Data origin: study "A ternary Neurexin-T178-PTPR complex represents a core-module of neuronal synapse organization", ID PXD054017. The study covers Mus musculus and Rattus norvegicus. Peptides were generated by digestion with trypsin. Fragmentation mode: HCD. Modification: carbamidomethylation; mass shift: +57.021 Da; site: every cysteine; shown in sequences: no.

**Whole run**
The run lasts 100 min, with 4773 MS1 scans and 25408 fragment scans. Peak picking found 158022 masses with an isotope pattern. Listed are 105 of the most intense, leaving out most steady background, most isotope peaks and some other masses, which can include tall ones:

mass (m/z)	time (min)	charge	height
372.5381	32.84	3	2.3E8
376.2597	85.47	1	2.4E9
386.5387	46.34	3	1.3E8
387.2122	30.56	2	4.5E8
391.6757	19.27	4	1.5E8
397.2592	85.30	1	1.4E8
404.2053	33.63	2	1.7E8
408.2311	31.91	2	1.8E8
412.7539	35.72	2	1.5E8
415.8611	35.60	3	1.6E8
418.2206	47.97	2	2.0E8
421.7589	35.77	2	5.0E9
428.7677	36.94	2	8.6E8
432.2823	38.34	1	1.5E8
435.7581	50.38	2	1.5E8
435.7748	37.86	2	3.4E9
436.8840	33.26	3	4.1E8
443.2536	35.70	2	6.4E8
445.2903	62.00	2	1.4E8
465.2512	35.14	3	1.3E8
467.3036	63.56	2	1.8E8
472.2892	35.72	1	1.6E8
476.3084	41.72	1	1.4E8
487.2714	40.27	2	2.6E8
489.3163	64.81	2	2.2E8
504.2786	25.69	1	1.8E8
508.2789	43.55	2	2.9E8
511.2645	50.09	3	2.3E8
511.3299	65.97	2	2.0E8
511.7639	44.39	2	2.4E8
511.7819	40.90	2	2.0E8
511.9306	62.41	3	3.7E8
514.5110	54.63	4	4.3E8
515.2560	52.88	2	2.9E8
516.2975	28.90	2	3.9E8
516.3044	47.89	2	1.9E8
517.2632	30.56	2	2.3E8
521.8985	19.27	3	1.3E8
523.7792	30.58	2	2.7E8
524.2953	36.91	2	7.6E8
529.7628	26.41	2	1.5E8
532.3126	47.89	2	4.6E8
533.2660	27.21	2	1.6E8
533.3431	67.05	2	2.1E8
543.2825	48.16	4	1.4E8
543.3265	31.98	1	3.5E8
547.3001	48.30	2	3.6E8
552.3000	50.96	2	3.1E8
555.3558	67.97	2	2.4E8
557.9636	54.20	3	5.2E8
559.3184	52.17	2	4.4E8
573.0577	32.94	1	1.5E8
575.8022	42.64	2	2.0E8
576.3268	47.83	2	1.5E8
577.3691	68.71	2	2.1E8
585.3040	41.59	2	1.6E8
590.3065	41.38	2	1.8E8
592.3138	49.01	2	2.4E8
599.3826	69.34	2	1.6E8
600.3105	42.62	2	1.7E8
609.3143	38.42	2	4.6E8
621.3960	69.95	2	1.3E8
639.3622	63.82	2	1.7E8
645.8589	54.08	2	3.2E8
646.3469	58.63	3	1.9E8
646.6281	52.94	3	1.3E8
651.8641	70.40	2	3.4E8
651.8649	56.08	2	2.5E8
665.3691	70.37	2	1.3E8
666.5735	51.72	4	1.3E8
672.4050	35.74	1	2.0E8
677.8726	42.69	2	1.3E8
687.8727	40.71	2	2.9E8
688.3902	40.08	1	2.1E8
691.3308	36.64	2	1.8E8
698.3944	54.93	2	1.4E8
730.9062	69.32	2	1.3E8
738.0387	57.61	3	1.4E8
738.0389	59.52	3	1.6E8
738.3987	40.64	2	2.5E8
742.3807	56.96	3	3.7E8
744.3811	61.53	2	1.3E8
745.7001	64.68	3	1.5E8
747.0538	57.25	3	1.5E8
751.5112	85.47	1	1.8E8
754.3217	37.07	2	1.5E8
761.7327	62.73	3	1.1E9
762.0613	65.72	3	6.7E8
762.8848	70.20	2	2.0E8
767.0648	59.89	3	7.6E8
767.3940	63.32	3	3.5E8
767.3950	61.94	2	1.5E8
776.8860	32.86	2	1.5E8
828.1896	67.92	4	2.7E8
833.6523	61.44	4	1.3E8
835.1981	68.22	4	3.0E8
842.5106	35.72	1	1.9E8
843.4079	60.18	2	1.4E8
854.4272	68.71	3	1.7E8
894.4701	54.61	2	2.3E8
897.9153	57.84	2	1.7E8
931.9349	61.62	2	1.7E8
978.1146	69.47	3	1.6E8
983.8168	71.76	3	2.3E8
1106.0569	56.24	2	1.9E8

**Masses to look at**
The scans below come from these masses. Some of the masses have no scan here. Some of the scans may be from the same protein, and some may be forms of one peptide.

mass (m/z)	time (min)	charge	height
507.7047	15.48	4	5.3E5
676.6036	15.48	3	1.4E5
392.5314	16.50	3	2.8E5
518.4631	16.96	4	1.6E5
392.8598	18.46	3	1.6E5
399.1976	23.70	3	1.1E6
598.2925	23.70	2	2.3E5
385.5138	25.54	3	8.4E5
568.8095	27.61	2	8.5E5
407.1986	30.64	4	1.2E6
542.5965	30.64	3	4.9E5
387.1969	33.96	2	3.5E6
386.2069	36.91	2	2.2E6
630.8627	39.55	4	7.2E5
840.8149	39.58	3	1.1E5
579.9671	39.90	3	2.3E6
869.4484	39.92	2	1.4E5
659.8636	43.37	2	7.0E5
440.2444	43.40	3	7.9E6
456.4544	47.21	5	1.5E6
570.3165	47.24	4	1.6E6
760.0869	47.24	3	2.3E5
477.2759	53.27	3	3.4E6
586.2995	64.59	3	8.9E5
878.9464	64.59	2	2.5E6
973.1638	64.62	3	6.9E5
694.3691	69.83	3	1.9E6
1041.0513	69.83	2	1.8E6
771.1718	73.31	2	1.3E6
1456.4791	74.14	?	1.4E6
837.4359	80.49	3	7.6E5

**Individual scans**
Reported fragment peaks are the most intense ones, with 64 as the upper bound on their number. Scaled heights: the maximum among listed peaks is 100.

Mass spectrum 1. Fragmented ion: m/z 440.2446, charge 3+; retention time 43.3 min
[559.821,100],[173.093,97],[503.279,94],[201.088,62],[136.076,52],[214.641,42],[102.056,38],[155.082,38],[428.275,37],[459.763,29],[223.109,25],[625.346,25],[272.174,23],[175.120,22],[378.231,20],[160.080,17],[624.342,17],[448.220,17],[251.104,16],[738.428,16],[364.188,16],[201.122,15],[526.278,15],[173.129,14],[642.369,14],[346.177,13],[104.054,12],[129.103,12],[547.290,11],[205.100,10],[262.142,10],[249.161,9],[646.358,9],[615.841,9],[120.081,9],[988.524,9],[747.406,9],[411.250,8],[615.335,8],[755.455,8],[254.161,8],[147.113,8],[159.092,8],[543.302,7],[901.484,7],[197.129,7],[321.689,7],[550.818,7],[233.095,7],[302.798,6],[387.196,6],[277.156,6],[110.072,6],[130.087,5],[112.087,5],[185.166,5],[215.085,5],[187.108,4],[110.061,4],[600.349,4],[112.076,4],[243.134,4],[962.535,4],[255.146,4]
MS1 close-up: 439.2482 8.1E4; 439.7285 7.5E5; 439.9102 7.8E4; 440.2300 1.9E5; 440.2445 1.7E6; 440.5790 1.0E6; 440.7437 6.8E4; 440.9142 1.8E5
Peptide: AELSYLVDRPR
P(correct): 0.99
From: MKIAA1400 protein (Pcdh10, Q80TE2, Mus musculus)
Fragment ions:
mz,ion
102.06,E immonium
112.09,R-17 immonium
136.08,Y immonium
173.09,a2
173.13,int LS-28
175.12,y1
201.09,b2
201.12,int LS
214.64,y3(2+)
223.11,int SY-28
243.13,int EL
249.16,int YL-28
251.10,int SY
254.16,y2-18
255.15,y2-17
272.17,y2
277.16,int YL
321.69,y5(2+)
346.18,int LSY-18
364.19,int LSY
378.23,y6(2+)
411.25,y3-17
428.28,y3
459.76,y7(2+)
503.28,y8(2+)
526.28,y4-17
543.30,y4
550.82,y9-18(2+)
559.82,y9(2+)
615.34,y10-18(2+)
615.84,y10-18(2+) iso1
624.34,y10(2+)
625.35,y5-17
642.37,y5
738.43,y6-17
755.46,y6
901.48,y7-17
988.52,y8-17
Likely also present: MTVVWDK (2+), giving y1 147.11, b2 233.10, y2 262.14, y3 448.22, y4 547.29, y5 646.36, y6 747.41

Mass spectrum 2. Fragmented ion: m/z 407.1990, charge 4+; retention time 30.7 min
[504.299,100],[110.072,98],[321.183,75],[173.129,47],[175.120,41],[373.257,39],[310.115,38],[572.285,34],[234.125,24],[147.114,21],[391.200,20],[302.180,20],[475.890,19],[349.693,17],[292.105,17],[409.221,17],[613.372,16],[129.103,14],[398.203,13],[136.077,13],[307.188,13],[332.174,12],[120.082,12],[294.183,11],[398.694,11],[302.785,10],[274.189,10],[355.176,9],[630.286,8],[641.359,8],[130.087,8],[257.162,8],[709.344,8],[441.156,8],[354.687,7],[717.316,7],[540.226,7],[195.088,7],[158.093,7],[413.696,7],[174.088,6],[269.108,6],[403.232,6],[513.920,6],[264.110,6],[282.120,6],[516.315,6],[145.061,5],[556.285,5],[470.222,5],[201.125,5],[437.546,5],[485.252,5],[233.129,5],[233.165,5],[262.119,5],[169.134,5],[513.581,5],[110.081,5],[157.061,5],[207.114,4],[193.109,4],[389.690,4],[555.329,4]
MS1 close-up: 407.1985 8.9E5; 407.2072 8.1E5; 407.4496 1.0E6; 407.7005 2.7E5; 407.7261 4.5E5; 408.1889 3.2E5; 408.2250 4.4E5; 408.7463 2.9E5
Peptide: SLDRETQSHYSFR
P(correct): 0.99
From: Protocadherin-19 (Pcdh19, Q80TF3, Mus musculus)
Fragment ions:
mz,ion
110.07,H immonium
120.08,F immonium
136.08,Y immonium
158.09,y1-17
173.13,a2
175.12,y1
201.13,b2
355.18,y5(2+)
389.69,y6-18(2+)
398.69,y6(2+)
409.22,y3
437.55,y10(3+)
475.89,y11(3+)
513.58,y12(3+)
513.92,y12(3+) iso1
572.29,y4
709.34,y5

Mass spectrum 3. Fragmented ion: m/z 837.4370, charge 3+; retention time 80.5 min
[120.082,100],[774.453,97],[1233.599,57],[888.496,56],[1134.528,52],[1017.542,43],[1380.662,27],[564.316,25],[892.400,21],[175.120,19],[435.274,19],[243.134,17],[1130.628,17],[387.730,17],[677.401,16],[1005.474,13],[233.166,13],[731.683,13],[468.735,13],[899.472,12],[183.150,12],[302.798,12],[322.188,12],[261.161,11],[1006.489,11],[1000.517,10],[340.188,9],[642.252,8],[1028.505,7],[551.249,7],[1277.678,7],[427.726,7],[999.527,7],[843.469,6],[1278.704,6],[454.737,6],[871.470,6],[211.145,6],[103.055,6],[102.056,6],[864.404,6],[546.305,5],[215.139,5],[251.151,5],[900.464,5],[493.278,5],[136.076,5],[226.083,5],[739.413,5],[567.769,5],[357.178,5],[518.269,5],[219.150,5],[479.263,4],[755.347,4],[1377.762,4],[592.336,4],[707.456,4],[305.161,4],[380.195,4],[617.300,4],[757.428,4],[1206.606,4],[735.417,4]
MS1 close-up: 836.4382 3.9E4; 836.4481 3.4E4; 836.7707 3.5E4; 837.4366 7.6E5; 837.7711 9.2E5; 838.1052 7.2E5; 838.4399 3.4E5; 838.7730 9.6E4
Peptide: (-17.03)-QSPSCVLHLEVFLENPLELFR
P(correct): 0.99
From: MKIAA1400 protein (Pcdh10, Q80TE2, Mus musculus)
Fragment ions:
mz,ion
102.06,E immonium
120.08,F immonium
175.12,y1
183.15,int PL-28
211.15,int PL
215.14,int LE-28
233.17,int FL-28
243.13,int LE
251.15,int LH
261.16,int FL
305.16,y2-17
322.19,y2
340.19,int PLE
357.18,int LEN
380.20,int HLE
387.73,y6(2+)
435.27,y3
479.26,int HLEV
493.28,int LHLE
546.31,y4-18
564.32,y4
567.77,b10(2+)
617.30,b11(2+)
642.25,b6
677.40,y5
755.35,b7
757.43,y6-17
774.45,y6
864.40,a8
871.47,y7-17
888.50,y7
892.40,b8
999.53,y8-18
1000.52,y8-17
1005.47,b9
1017.54,y8
1130.63,y9
1134.53,b10
1233.60,b11
1277.68,y10
1380.66,b12

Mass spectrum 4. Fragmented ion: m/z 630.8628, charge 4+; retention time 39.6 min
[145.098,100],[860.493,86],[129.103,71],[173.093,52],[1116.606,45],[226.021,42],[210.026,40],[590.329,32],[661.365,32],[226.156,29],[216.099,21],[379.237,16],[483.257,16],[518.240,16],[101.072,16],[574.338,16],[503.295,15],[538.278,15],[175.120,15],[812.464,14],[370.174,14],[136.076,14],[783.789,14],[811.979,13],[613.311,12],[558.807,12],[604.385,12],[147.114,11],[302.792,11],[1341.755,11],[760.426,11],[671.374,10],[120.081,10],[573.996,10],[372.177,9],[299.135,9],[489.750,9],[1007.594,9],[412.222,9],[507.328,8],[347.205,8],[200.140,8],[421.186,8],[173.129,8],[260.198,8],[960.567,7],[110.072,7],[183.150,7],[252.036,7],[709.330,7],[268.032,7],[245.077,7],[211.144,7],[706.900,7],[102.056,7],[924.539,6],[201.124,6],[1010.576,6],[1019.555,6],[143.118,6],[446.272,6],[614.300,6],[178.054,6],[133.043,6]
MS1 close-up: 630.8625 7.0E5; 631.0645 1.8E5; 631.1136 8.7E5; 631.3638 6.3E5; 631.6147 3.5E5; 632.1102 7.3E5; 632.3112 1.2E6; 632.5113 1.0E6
Peptide: TASGALTAKPPLAPKPGTTVASGVTAR
P(correct): 0.99
From: TBC1 domain family, member 10b (Predicted) (Tbc1d10b, A6I9M3, Rattus norvegicus)
Fragment ions:
mz,ion
145.10,a2
173.09,b2
173.13,int TV-28
175.12,y1
183.15,int PL-28
200.14,int AK
201.12,int TV
211.14,int PL
216.10,int ASG
226.16,int KP
299.14,b4-18
347.21,y3
370.17,b5-18
379.24,int PPLA
446.27,y4
483.26,b6-18
503.30,y5
507.33,int PLAPK
558.81,y12(2+)
574.00,y18(3+)
590.33,y6
604.39,int PPLAPK
661.37,y7
671.37,y14(2+)
706.90,y15(2+)
760.43,y8
811.98,y17(2+)
860.49,y18(2+)
924.54,y19(2+)
1010.58,y21(2+)
1019.56,y11
1116.61,y12
1341.76,y14

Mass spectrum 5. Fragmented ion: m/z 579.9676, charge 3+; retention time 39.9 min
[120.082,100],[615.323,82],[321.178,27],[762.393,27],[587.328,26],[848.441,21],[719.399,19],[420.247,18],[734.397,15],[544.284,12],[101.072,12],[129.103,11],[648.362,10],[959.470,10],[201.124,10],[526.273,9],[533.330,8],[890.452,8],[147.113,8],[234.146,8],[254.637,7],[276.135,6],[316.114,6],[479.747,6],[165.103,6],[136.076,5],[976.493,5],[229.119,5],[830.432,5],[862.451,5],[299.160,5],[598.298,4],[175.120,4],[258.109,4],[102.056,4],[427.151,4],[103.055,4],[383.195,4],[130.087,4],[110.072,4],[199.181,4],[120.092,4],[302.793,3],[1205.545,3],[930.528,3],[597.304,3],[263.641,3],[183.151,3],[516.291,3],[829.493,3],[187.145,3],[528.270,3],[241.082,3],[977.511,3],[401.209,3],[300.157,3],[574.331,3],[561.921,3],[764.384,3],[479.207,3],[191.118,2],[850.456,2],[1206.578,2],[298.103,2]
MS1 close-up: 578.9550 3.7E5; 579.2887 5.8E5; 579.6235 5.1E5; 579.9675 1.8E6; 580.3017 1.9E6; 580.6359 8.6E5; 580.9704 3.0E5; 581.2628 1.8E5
Peptide: RVNSSAFQEADIVSSK
P(correct): 0.99
From: MKIAA1400 protein (Pcdh10, Q80TE2, Mus musculus)
Fragment ions:
mz,ion
101.07,Q immonium
102.06,E immonium
120.08,F immonium
129.10,y1-18
130.09,y1-17
147.11,y1
201.12,int DI-28
229.12,int DI
234.15,y2
258.11,int QE
263.64,b5-18(2+)
276.14,int FQ
298.10,int EAD-18
299.16,b6-18(2+)
300.16,int ADI
316.11,int EAD
321.18,y3
420.25,y4
479.75,y9-18(2+)
516.29,a5
526.27,b5-18
533.33,y5
544.28,b5
587.33,a6
598.30,b6-17
615.32,b6
648.36,y6
719.40,y7
734.40,a7
762.39,b7
830.43,y8-18
848.44,y8
862.45,a8
890.45,b8
959.47,y9-17
976.49,y9

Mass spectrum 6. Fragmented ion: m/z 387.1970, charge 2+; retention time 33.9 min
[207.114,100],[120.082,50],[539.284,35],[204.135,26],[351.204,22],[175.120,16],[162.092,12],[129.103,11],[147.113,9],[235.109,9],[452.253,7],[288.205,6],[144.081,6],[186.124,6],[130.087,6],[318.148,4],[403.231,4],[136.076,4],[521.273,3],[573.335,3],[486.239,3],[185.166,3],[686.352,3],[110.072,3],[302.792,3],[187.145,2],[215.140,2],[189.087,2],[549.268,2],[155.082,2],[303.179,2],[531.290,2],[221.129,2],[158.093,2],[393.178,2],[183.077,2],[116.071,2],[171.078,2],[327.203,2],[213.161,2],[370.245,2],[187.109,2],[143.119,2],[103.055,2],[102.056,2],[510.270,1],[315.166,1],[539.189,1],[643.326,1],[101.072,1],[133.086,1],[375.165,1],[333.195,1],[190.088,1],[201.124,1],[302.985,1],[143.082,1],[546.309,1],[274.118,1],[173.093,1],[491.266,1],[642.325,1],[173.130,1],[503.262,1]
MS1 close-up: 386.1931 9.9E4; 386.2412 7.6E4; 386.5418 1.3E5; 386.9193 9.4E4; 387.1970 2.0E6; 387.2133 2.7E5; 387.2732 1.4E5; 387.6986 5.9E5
Peptide: SFSTFGK
P(correct): 0.99
From: MKIAA1400 protein (Pcdh10, Q80TE2, Mus musculus)
Fragment ions:
mz,ion
120.08,F immonium
129.10,y1-18
130.09,y1-17
147.11,y1
171.08,int ST-18
186.12,y2-18
187.11,y2-17
189.09,int ST
204.14,y2
207.11,a2
235.11,b2
333.20,y3-18
351.20,y3
393.18,int STFG
452.25,y4
521.27,y5-18
539.28,y5
686.35,y6

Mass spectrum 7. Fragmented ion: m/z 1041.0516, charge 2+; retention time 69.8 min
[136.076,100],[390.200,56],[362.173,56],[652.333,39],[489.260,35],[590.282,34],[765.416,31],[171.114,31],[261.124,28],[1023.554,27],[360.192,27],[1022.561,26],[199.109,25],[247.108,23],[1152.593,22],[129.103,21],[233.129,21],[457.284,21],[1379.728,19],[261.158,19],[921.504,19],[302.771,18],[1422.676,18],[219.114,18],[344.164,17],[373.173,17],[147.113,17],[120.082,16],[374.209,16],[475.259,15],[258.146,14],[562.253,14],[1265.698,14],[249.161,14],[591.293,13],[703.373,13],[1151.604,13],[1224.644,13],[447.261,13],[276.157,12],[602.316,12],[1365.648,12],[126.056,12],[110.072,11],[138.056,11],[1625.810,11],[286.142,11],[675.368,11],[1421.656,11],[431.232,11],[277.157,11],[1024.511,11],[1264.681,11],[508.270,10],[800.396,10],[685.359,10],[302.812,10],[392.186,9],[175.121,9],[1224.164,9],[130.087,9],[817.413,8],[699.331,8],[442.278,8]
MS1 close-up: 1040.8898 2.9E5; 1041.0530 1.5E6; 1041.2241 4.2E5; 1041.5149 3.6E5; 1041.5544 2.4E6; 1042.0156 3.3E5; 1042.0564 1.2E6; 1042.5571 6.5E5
Peptide: TPYLDLNLETGVLYVNEK
P(correct): 0.99
From: MKIAA1400 protein (Pcdh10, Q80TE2, Mus musculus)
Fragment ions:
mz,ion
129.10,y1-18
130.09,y1-17
136.08,Y immonium
147.11,y1
171.11,a2
199.11,b2
233.13,int PY-28
249.16,int YL-28
258.15,y2-18
261.12,int PY
276.16,y2
277.16,int YL
344.16,b3-18
362.17,b3
373.17,y3-17
374.21,int PYL
390.20,y3
392.19,int YLD
447.26,a4
475.26,b4
590.28,b5
652.33,y5
685.36,b6-18
703.37,b6
765.42,y6
800.40,b7-17
817.41,b7
921.50,y8
1022.56,y9
1151.60,y10
1264.68,y11

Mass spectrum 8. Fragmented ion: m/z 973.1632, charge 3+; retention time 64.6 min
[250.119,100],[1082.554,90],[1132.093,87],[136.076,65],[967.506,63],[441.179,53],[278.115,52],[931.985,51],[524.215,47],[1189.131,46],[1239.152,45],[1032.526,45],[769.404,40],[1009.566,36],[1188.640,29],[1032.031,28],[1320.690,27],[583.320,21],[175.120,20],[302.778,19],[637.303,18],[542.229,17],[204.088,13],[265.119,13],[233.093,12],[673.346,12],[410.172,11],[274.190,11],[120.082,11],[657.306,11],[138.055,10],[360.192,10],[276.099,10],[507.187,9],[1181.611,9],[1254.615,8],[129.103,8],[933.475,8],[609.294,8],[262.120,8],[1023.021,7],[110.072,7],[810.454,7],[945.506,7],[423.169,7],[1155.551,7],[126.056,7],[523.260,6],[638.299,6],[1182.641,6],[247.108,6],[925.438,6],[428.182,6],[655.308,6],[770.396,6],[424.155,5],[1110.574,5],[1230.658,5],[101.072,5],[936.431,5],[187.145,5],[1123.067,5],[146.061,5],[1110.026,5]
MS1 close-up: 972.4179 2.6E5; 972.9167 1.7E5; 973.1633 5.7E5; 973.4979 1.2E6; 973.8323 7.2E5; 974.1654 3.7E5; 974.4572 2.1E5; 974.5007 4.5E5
Peptide: NYYTIVTEAPLDREAGDSYTLTVVAR
P(correct): 0.90
From: MKIAA1400 protein (Pcdh10, Q80TE2, Mus musculus)
Fragment ions:
mz,ion
136.08,Y immonium
175.12,y1
247.11,int YT-18
250.12,a2
265.12,int YT
278.12,b2
410.17,int YYT-18
423.17,b3-18
424.16,b3-17
428.18,int YYT
441.18,b3
524.22,b4-18
542.23,b4
637.30,b5-18
655.31,b5
769.40,y14(2+)
931.99,y17(2+)
967.51,y18(2+)
1009.57,y9
1023.02,y19-18(2+)
1032.03,y19(2+)
1032.53,y19(2+) iso1
1082.55,y20(2+)
1123.07,y21-18(2+)
1132.09,y21(2+)
1181.61,y11
1188.64,y22(2+)
1189.13,y22(2+) iso1
1230.66,y23-17(2+)
1239.15,y23(2+)
1320.69,y24(2+)

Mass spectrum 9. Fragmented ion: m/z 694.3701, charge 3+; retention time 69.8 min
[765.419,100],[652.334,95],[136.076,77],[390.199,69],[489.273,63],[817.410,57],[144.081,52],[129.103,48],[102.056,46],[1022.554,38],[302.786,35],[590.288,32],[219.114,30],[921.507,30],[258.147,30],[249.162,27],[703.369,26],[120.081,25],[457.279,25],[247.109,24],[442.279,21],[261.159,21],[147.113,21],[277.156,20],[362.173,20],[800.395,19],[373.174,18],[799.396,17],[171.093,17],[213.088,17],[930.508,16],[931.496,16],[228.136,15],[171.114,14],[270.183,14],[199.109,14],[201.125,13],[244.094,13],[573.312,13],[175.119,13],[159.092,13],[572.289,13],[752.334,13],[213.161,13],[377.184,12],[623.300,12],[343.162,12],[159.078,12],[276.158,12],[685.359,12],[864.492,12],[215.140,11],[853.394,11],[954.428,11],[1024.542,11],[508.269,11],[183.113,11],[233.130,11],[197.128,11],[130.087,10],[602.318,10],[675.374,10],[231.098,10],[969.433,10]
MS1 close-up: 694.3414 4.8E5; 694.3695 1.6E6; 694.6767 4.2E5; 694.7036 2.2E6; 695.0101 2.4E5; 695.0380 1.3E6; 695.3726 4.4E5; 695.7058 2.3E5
Same neutral mass as scan 7, in a different charge state and at about the same time. Shared peaks include scan 7's b7, y1, y2, y3, y5, y6, y8 and y9.
Peptide: TPYLDLNLETGVLYVNEK
P(correct): 0.99
From: MKIAA1400 protein (Pcdh10, Q80TE2, Mus musculus)
Fragment ions:
mz,ion
102.06,E immonium
129.10,y1-18
130.09,y1-17
136.08,Y immonium
147.11,y1
159.08,int TG
171.11,a2
199.11,b2
213.09,int ET-18
213.16,int VL
228.14,int LN
231.10,int ET
244.09,int NE
249.16,int YL-28
258.15,y2-18
270.18,int GVL
276.16,y2
277.16,int YL
343.16,int DLN
362.17,b3
373.17,y3-17
377.18,int YVN
390.20,y3
489.27,y4
590.29,b5
602.32,int PYLDL
652.33,y5
675.37,a6
685.36,b6-18
703.37,b6
765.42,y6
799.40,b7-18
800.40,b7-17
817.41,b7
864.49,y7
921.51,y8
930.51,b8
1022.55,y9

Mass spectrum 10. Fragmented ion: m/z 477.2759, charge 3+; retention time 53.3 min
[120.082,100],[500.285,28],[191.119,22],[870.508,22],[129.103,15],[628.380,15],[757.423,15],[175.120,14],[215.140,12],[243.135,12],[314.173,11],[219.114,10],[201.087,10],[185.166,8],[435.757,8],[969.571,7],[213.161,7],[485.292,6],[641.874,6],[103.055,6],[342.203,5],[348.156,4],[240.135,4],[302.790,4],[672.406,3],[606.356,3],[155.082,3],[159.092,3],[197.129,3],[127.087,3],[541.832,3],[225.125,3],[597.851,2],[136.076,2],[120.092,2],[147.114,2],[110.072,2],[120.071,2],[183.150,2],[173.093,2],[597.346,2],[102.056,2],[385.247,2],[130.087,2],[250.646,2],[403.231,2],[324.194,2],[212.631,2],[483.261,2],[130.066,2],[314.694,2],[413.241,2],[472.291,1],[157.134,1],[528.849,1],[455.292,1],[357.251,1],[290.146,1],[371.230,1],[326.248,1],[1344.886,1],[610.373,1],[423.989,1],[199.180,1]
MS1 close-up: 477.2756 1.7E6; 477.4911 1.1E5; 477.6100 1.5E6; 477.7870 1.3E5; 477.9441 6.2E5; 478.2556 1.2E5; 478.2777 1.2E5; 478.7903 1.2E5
Peptide: FAELVLEKPLDR
P(correct): 0.99
From: MKIAA1400 protein (Pcdh10, Q80TE2, Mus musculus)
Fragment ions:
mz,ion
102.06,E immonium
120.08,F immonium
173.09,int AE-28
175.12,y1
185.17,int LV-28
191.12,a2
201.09,int AE
213.16,int LV
215.14,int EL-28
219.11,b2
225.13,int EL-18
243.14,int EL
250.65,y4(2+)
290.15,y2
314.17,int AEL
314.69,y5(2+)
324.19,int ELV-18
326.25,int LVL
342.20,int ELV
348.16,b3
371.23,int LEK
403.23,y3
413.24,int AELV
435.76,y7(2+)
455.29,int ELVL
483.26,y4-17
485.29,y8(2+)
500.29,y4
541.83,y9(2+)
597.35,y10-18(2+)
597.85,y10-18(2+) iso1
606.36,y10(2+)
610.37,y5-18
628.38,y5
641.87,y11(2+)
757.42,y6
870.51,y7
969.57,y8

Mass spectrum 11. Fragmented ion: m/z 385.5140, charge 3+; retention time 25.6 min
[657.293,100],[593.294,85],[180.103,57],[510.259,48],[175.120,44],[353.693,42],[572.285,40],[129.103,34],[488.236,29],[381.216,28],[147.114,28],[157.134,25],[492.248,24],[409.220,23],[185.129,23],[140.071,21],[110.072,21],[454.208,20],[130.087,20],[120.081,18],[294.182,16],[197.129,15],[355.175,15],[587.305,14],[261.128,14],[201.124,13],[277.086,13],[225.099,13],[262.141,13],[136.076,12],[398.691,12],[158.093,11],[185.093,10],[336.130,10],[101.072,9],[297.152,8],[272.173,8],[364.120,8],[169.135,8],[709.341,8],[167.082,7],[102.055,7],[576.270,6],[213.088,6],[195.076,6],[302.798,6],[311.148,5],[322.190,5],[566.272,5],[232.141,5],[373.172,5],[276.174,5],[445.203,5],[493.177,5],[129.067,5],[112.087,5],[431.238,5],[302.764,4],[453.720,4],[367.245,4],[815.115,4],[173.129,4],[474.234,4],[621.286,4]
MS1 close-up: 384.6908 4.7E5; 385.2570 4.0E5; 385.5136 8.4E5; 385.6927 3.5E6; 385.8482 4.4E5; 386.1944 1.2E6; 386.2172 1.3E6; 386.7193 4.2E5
Against scan 2, this peptide measures about 471.25 Da lighter. Recurring here: scan 2's y1, y3, y4, y5, y5(2+) and y6(2+).
Peptide: ETQSHYSFR
P(correct): 0.99
From: Protocadherin-19 (Pcdh19, Q80TF3, Mus musculus)
Fragment ions:
mz,ion
101.07,Q immonium
102.06,a1
110.07,H immonium
112.09,R-17 immonium
120.08,F immonium
136.08,Y immonium
158.09,y1-17
175.12,y1
213.09,b2-18
322.19,y2
355.18,y5(2+)
398.69,y6(2+)
409.22,y3
453.72,y7-18(2+)
454.21,y7-17(2+)
572.29,y4
709.34,y5

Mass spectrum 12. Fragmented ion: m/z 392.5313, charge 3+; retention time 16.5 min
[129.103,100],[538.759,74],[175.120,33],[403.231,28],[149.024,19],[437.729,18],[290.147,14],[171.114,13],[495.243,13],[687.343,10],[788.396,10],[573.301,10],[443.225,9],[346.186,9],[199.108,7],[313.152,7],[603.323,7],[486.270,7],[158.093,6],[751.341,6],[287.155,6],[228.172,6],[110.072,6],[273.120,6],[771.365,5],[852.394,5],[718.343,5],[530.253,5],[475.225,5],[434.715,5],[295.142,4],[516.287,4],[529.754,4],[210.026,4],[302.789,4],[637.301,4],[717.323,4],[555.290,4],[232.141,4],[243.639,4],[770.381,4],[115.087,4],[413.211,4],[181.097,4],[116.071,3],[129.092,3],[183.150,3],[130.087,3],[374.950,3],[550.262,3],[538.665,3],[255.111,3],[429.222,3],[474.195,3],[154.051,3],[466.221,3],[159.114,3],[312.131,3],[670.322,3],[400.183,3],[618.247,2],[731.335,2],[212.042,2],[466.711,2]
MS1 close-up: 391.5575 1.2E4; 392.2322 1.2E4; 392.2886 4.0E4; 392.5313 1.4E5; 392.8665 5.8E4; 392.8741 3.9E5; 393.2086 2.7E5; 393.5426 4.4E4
Peptide: VSDRDSGLNGR
P(correct): 0.99
From: Protocadherin-19 (Pcdh19, Q80TF3, Mus musculus)
Fragment ions:
mz,ion
158.09,y1-17
159.11,a2
175.12,y1
232.14,y2
346.19,y3
437.73,y8(2+)
474.20,int SDRD
495.24,y9(2+)
516.29,y5
529.75,y10-18(2+)
530.25,y10-18(2+) iso1
538.76,y10(2+)
603.32,y6
717.32,b7
718.34,y7

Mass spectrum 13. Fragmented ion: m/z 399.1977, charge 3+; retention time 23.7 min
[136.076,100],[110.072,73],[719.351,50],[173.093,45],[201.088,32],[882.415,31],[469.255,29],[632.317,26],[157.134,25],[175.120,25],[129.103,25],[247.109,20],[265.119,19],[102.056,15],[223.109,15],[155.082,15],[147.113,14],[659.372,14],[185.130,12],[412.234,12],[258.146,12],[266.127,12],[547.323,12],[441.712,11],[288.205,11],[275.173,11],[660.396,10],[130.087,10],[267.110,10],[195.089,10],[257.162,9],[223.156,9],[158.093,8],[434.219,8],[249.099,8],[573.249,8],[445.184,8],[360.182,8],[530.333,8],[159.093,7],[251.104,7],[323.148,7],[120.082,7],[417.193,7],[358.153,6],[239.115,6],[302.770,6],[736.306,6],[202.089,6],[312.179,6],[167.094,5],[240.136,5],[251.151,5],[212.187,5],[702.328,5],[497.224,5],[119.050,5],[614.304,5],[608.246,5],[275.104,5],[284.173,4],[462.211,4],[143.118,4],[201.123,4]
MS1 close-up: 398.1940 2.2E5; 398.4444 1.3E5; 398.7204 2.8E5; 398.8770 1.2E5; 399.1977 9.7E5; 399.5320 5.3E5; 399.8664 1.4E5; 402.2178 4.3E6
Peptide: IAEYSYGHQK
P(correct): 0.99
From: Protocadherin-19 (Pcdh19, Q80TF3, Mus musculus)
Fragment ions:
mz,ion
102.06,E immonium
110.07,H immonium
129.10,y1-18
130.09,y1-17
136.08,Y immonium
147.11,y1
157.13,a2
167.09,int GH-28
173.09,int AE-28
185.13,b2
195.09,int GH
201.09,int AE
223.11,int YS-28
251.10,int YS
257.16,y2-18
258.15,y2-17
266.13,int HQ
275.17,y2
323.15,int GHQ
358.15,int YGH
360.18,y6(2+)
412.23,y3
441.71,y7(2+)
445.18,int SYGH
469.26,y4
497.22,y8-18(2+)
632.32,y5
702.33,y6-17
719.35,y6
882.42,y7

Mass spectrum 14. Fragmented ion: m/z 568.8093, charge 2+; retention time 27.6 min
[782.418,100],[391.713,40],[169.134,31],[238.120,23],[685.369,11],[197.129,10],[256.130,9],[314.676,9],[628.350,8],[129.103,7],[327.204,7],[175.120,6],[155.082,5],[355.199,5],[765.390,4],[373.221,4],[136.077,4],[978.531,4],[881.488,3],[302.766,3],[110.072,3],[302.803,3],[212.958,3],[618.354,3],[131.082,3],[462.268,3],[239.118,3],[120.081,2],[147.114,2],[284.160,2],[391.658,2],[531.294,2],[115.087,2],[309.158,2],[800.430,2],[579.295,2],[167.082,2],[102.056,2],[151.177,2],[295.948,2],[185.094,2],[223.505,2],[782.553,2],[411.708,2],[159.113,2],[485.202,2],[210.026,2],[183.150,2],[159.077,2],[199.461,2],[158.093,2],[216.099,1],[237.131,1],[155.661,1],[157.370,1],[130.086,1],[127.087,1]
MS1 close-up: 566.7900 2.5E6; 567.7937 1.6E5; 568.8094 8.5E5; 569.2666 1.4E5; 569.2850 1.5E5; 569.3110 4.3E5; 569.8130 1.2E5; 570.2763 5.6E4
Peptide: ASPVPGPGTPTR
P(correct): 0.99
From: TBC1 domain family, member 10b (Predicted) (Tbc1d10b, A6I9M3, Rattus norvegicus)
Fragment ions:
mz,ion
127.09,int PG-28
131.08,a2
155.08,int PG
158.09,y1-17
159.08,b2
167.08,int SP-18
169.13,int PV-28
175.12,y1
185.09,int SP
197.13,int PV
238.12,b3-18
256.13,b3
284.16,int SPV
309.16,int PGPG
314.68,y6(2+)
327.20,a4
355.20,b4
373.22,y3
391.71,y8(2+)
531.29,y5
628.35,y6
685.37,y7
765.39,y8-17
782.42,y8
881.49,y9
978.53,y10

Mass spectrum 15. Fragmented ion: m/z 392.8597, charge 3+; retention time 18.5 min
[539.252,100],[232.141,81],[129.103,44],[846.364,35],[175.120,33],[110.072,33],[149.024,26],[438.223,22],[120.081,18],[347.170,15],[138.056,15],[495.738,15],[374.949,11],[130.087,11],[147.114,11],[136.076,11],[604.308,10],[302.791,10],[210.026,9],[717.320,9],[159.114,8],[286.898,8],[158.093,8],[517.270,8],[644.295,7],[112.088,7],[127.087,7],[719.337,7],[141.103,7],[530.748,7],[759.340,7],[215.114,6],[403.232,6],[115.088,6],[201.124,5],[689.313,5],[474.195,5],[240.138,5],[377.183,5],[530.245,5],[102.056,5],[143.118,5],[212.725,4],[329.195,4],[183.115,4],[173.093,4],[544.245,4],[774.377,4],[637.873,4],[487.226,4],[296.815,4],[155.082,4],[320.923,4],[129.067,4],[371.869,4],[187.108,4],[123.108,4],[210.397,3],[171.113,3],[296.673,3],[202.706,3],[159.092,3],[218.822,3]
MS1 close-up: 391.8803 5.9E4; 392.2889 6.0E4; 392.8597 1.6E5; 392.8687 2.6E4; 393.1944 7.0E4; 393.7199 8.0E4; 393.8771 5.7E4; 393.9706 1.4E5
Relative to scan 12, this peptide measures about 0.99 Da heavier. Shared peaks include scan 12's b7, y1 and y2. Moved by the same mass, divided by the ion's charge: that scan's y3 to 347.17, y5 to 517.27, y6 to 604.31, y7 to 719.34, y8(2+) to 438.22.
Peptide: VSDRDSGLN(+0.98)GR
P(correct): 0.99
From: Protocadherin-19 (Pcdh19, Q80TF3, Mus musculus)
Fragment ions:
mz,ion
112.09,R-17 immonium
143.12,int GL-28
158.09,y1-17
159.11,a2
171.11,int GL
175.12,y1
187.11,b2
215.11,y2-17
232.14,y2
347.17,y3
438.22,y8(2+)
474.20,int SDRD
487.23,y9-17(2+)
495.74,y9(2+)
517.27,y5
530.25,y10-18(2+)
539.25,y10(2+)
604.31,y6
717.32,b7
719.34,y7

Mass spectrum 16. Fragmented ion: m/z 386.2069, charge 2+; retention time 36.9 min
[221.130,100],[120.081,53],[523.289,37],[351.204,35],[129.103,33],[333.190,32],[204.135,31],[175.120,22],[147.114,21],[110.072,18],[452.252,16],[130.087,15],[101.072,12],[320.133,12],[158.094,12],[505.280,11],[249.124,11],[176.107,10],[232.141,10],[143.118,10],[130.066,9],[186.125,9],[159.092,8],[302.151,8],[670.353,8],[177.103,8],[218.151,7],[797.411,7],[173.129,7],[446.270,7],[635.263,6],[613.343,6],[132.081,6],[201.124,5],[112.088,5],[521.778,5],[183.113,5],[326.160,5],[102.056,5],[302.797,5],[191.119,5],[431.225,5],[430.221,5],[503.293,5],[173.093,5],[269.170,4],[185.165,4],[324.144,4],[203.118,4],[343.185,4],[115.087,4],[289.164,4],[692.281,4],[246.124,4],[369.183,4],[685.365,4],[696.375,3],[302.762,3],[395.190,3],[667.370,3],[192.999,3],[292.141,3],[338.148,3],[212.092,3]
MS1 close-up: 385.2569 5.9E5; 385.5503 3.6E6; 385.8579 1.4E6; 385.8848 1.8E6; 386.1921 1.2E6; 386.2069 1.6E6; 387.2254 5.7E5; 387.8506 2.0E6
Peptide: TFATFGK
P(correct): 0.99
From: Protocadherin-19 (Pcdh19, Q80TF3, Mus musculus)
Fragment ions:
mz,ion
120.08,F immonium
129.10,y1-18
130.09,y1-17
147.11,y1
173.09,int AT
186.13,y2-18
204.14,y2
221.13,a2
249.12,b2
302.15,b3-18
351.20,y3
452.25,y4
505.28,y5-18
523.29,y5
670.35,y6

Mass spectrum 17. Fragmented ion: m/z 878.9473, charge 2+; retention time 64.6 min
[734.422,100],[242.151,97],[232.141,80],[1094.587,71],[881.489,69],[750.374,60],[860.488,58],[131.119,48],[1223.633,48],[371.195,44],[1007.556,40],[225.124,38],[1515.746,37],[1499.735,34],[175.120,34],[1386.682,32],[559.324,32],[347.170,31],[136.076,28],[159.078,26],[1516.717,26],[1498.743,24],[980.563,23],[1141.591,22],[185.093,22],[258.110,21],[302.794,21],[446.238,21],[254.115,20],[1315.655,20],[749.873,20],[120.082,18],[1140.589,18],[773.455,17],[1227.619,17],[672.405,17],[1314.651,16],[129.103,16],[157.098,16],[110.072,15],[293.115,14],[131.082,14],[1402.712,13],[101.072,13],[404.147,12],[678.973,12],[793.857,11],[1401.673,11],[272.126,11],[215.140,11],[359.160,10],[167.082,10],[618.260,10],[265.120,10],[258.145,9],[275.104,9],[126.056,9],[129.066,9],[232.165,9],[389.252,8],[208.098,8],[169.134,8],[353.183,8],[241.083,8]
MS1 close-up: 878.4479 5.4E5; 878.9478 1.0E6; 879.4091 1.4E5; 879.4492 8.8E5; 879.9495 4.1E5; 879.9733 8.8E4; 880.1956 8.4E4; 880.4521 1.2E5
Peptide: LQEYESFSTILVDGR
P(correct): 0.99
From: Protocadherin-19 (Pcdh19, Q80TF3, Mus musculus)
Fragment ions:
mz,ion
101.07,Q immonium
120.08,F immonium
136.08,Y immonium
175.12,y1
215.14,int TI
225.12,b2-17
232.14,y2
242.15,b2
258.11,int QE
265.12,int EY-28
272.13,int VDG
275.10,int EY-18
293.12,int EY
347.17,y3
353.18,b3-18
371.20,b3
446.24,y4
559.32,y5
672.41,y6
773.46,y7
860.49,y8
1007.56,y9
1094.59,y10
1223.63,y11
1515.75,y13

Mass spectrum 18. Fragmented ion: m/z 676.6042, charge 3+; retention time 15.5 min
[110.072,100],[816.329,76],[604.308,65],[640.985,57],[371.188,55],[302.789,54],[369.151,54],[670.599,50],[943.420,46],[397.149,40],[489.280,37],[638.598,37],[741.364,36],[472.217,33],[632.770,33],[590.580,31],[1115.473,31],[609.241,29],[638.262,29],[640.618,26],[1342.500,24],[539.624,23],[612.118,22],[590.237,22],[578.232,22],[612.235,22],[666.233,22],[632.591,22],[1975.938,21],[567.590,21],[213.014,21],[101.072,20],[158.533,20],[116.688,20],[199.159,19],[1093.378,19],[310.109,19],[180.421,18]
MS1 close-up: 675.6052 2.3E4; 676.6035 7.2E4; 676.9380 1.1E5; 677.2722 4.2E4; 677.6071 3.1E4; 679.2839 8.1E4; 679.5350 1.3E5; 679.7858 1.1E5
Peptide: DSGHGDSEQGDSDHDVTNR
P(correct): 0.90
From: MKIAA1400 protein (Pcdh10, Q80TE2, Mus musculus)
Fragment ions:
mz,ion
101.07,Q immonium
110.07,H immonium
369.15,a4
371.19,y6(2+)
397.15,b4
472.22,y8(2+)
489.28,y4
604.31,y5
638.26,y18(3+)
638.60,y18(3+) iso1
670.60,prec-18(3+)
741.36,y6
816.33,y15(2+)
943.42,y8
1115.47,y10

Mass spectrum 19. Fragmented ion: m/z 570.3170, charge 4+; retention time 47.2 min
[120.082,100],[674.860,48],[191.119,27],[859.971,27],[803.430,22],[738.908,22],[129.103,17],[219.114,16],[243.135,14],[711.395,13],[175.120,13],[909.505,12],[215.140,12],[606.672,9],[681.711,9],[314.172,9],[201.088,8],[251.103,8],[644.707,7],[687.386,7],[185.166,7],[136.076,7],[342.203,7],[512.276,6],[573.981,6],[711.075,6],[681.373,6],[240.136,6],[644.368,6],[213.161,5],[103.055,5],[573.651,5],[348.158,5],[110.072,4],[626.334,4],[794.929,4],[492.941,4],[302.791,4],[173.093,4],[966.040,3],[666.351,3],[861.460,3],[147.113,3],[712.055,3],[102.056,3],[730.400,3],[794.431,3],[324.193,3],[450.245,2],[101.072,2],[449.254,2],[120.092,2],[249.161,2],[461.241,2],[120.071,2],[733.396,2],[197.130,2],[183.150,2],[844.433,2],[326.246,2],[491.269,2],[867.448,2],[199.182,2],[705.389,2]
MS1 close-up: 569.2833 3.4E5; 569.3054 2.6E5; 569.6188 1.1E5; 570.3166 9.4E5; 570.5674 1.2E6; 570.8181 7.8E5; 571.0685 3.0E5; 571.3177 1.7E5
Against scan 10, the neutral mass is about 848.43 Da heavier. The peaks in common include scan 10's b2, b3 and y1. Shifted by that mass, divided by the ion's charge: that scan's y4(2+) to 674.86 (y11(2+) here), y5(2+) to 738.91 (y12(2+) here), y7(2+) to 859.97 (y14(2+) here), y8(2+) to 909.51 (y15(2+) here), y9(2+) to 966.04 (y16(2+) here).
Peptide: FAELVLEKPLDREQQAVHR
P(correct): 0.99
From: MKIAA1400 protein (Pcdh10, Q80TE2, Mus musculus)
Fragment ions:
mz,ion
101.07,Q immonium
102.06,E immonium
110.07,H immonium
120.08,F immonium
173.09,int AE-28
175.12,y1
185.17,int LV-28
191.12,a2
201.09,int AE
213.16,int LV
215.14,int EL-28
219.11,b2
243.14,int EL
314.17,int AEL
324.19,int ELV-18
326.25,int LVL
342.20,int ELV
348.16,b3
450.25,y11(3+)
461.24,b4
492.94,y12(3+)
512.28,y8(2+)
573.65,y14(3+)
573.98,y14(3+) iso1
606.67,y15(3+)
626.33,y10(2+)
644.37,y16(3+)
644.71,y16(3+) iso1
666.35,y11-17(2+)
674.86,y11(2+)
687.39,y17(3+)
730.40,y12-17(2+)
738.91,y12(2+)
794.43,y13-18(2+)
794.93,y13-18(2+) iso1
803.43,y13(2+)
859.97,y14(2+)
867.45,y7
909.51,y15(2+)
966.04,y16(2+)

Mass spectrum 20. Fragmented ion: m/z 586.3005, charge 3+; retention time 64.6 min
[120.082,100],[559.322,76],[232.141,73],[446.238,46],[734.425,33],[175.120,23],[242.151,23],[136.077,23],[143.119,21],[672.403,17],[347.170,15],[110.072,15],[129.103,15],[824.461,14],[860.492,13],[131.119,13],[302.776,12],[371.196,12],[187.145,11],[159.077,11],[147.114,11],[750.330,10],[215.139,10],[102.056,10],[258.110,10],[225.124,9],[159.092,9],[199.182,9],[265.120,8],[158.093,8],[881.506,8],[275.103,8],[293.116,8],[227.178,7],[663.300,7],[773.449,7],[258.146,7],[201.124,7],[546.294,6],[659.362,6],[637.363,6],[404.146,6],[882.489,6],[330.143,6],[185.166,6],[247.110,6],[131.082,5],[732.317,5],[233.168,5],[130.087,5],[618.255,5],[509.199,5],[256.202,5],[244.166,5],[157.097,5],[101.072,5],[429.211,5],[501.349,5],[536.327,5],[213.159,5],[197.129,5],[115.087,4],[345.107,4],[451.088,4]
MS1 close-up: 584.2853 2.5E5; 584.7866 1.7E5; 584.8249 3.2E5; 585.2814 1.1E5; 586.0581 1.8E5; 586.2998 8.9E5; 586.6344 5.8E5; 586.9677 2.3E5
The same neutral mass as scan 17, at another charge and at about the same time. The peaks in common include scan 17's y1, y2, y3, y4, y5, y6, y7 and y8.
Peptide: LQEYESFSTILVDGR
P(correct): 0.99
From: Protocadherin-19 (Pcdh19, Q80TF3, Mus musculus)
Fragment ions:
mz,ion
101.07,Q immonium
102.06,E immonium
120.08,F immonium
136.08,Y immonium
158.09,y1-17
175.12,y1
185.17,int LV-28
187.15,int TI-28
197.13,int TI-18
199.18,int IL-28
213.16,int LV
215.14,int TI
225.12,b2-17
227.18,int IL
232.14,y2
242.15,b2
258.11,int QE
265.12,int EY-28
275.10,int EY-18
293.12,int EY
330.14,y3-17
347.17,y3
371.20,b3
429.21,y4-17
446.24,y4
559.32,y5
663.30,b5
672.40,y6
732.32,b6-18
750.33,b6
773.45,y7
860.49,y8

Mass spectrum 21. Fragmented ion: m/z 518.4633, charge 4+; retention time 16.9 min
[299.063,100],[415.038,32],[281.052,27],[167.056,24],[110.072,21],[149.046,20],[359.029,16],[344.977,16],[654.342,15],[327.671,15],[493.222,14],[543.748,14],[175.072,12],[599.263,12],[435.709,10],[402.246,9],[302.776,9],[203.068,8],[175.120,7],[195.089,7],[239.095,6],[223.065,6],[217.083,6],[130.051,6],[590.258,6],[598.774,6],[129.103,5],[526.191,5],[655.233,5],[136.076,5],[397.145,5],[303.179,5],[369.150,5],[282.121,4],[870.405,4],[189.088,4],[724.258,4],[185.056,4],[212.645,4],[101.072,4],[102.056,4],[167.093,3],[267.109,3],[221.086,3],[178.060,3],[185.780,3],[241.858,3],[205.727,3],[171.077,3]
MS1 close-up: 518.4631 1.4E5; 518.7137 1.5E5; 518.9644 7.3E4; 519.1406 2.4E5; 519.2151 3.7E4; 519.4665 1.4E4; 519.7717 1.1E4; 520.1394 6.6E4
Peptide: DSGHEESDQTDSEHDVQR
P(correct): 0.99
From: Protocadherin-19 (Pcdh19, Q80TF3, Mus musculus)
Fragment ions:
mz,ion
101.07,Q immonium
102.06,E immonium
110.07,H immonium
175.07,a2
175.12,y1
185.06,b2-18
203.07,b2
282.12,int SGH
303.18,y2
327.67,y5(2+)
397.15,b4
402.25,y3
435.71,y7(2+)
493.22,y8(2+)
526.19,b5
543.75,y9(2+)
598.77,y10-18(2+)
599.26,y10-17(2+)
654.34,y5
655.23,b6
724.26,b7-18
870.41,y7

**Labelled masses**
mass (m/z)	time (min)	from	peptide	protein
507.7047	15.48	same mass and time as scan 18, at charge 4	DSGHGDSEQGDSDHDVTNR	Pcdh10
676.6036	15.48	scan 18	DSGHGDSEQGDSDHDVTNR	Pcdh10
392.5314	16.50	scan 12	VSDRDSGLNGR	Pcdh19
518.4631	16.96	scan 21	DSGHEESDQTDSEHDVQR	Pcdh19
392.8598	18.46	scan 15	VSDRDSGLN(+0.98)GR	Pcdh19
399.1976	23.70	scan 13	IAEYSYGHQK	Pcdh19
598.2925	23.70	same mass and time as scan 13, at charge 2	IAEYSYGHQK	Pcdh19
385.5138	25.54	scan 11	ETQSHYSFR	Pcdh19
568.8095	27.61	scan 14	ASPVPGPGTPTR	Tbc1d10b
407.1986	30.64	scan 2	SLDRETQSHYSFR	Pcdh19
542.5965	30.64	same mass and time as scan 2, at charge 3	SLDRETQSHYSFR	Pcdh19
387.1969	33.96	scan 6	SFSTFGK	Pcdh10
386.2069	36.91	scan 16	TFATFGK	Pcdh19
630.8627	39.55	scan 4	TASGALTAKPPLAPKPGTTVASGVTAR	Tbc1d10b
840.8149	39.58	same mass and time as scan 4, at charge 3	TASGALTAKPPLAPKPGTTVASGVTAR	Tbc1d10b
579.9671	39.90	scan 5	RVNSSAFQEADIVSSK	Pcdh10
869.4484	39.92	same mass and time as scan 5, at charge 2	RVNSSAFQEADIVSSK	Pcdh10
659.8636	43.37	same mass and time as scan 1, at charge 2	AELSYLVDRPR	Pcdh10
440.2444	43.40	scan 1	AELSYLVDRPR	Pcdh10
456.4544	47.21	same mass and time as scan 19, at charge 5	FAELVLEKPLDREQQAVHR	Pcdh10
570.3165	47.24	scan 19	FAELVLEKPLDREQQAVHR	Pcdh10
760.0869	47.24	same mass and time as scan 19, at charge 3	FAELVLEKPLDREQQAVHR	Pcdh10
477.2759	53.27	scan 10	FAELVLEKPLDR	Pcdh10
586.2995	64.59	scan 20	LQEYESFSTILVDGR	Pcdh19
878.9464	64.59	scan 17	LQEYESFSTILVDGR	Pcdh19
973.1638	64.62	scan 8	NYYTIVTEAPLDREAGDSYTLTVVAR	Pcdh10
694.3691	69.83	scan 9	TPYLDLNLETGVLYVNEK	Pcdh10
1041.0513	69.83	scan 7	TPYLDLNLETGVLYVNEK	Pcdh10
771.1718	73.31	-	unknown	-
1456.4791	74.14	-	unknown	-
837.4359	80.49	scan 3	(-17.03)-QSPSCVLHLEVFLENPLELFR	Pcdh10

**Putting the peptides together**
- Scans 1, 3, 5, 6, 7, 8, 9, 10, 18 and 19: 9 peptides of MKIAA1400 protein (Pcdh10, Q80TE2, Mus musculus). These scans cover residues 119-136, 145-165, 238-256, 469-494, 941-986 and 1057-1063 of its 1098 residues.
- Scans 2, 11, 12, 13, 15, 16, 17, 20 and 21: 7 peptides of Protocadherin-19 (Pcdh19, Q80TF3, Mus musculus). These scans cover residues 195-207, 373-383, 396-410, 764-773, 906-923 and 1014-1020 of its 1145 residues.
- Scans 4 and 14: 2 peptides of TBC1 domain family, member 10b (Predicted) (Tbc1d10b, A6I9M3, Rattus norvegicus). These scans cover residues 127-138 and 143-169 of its 795 residues.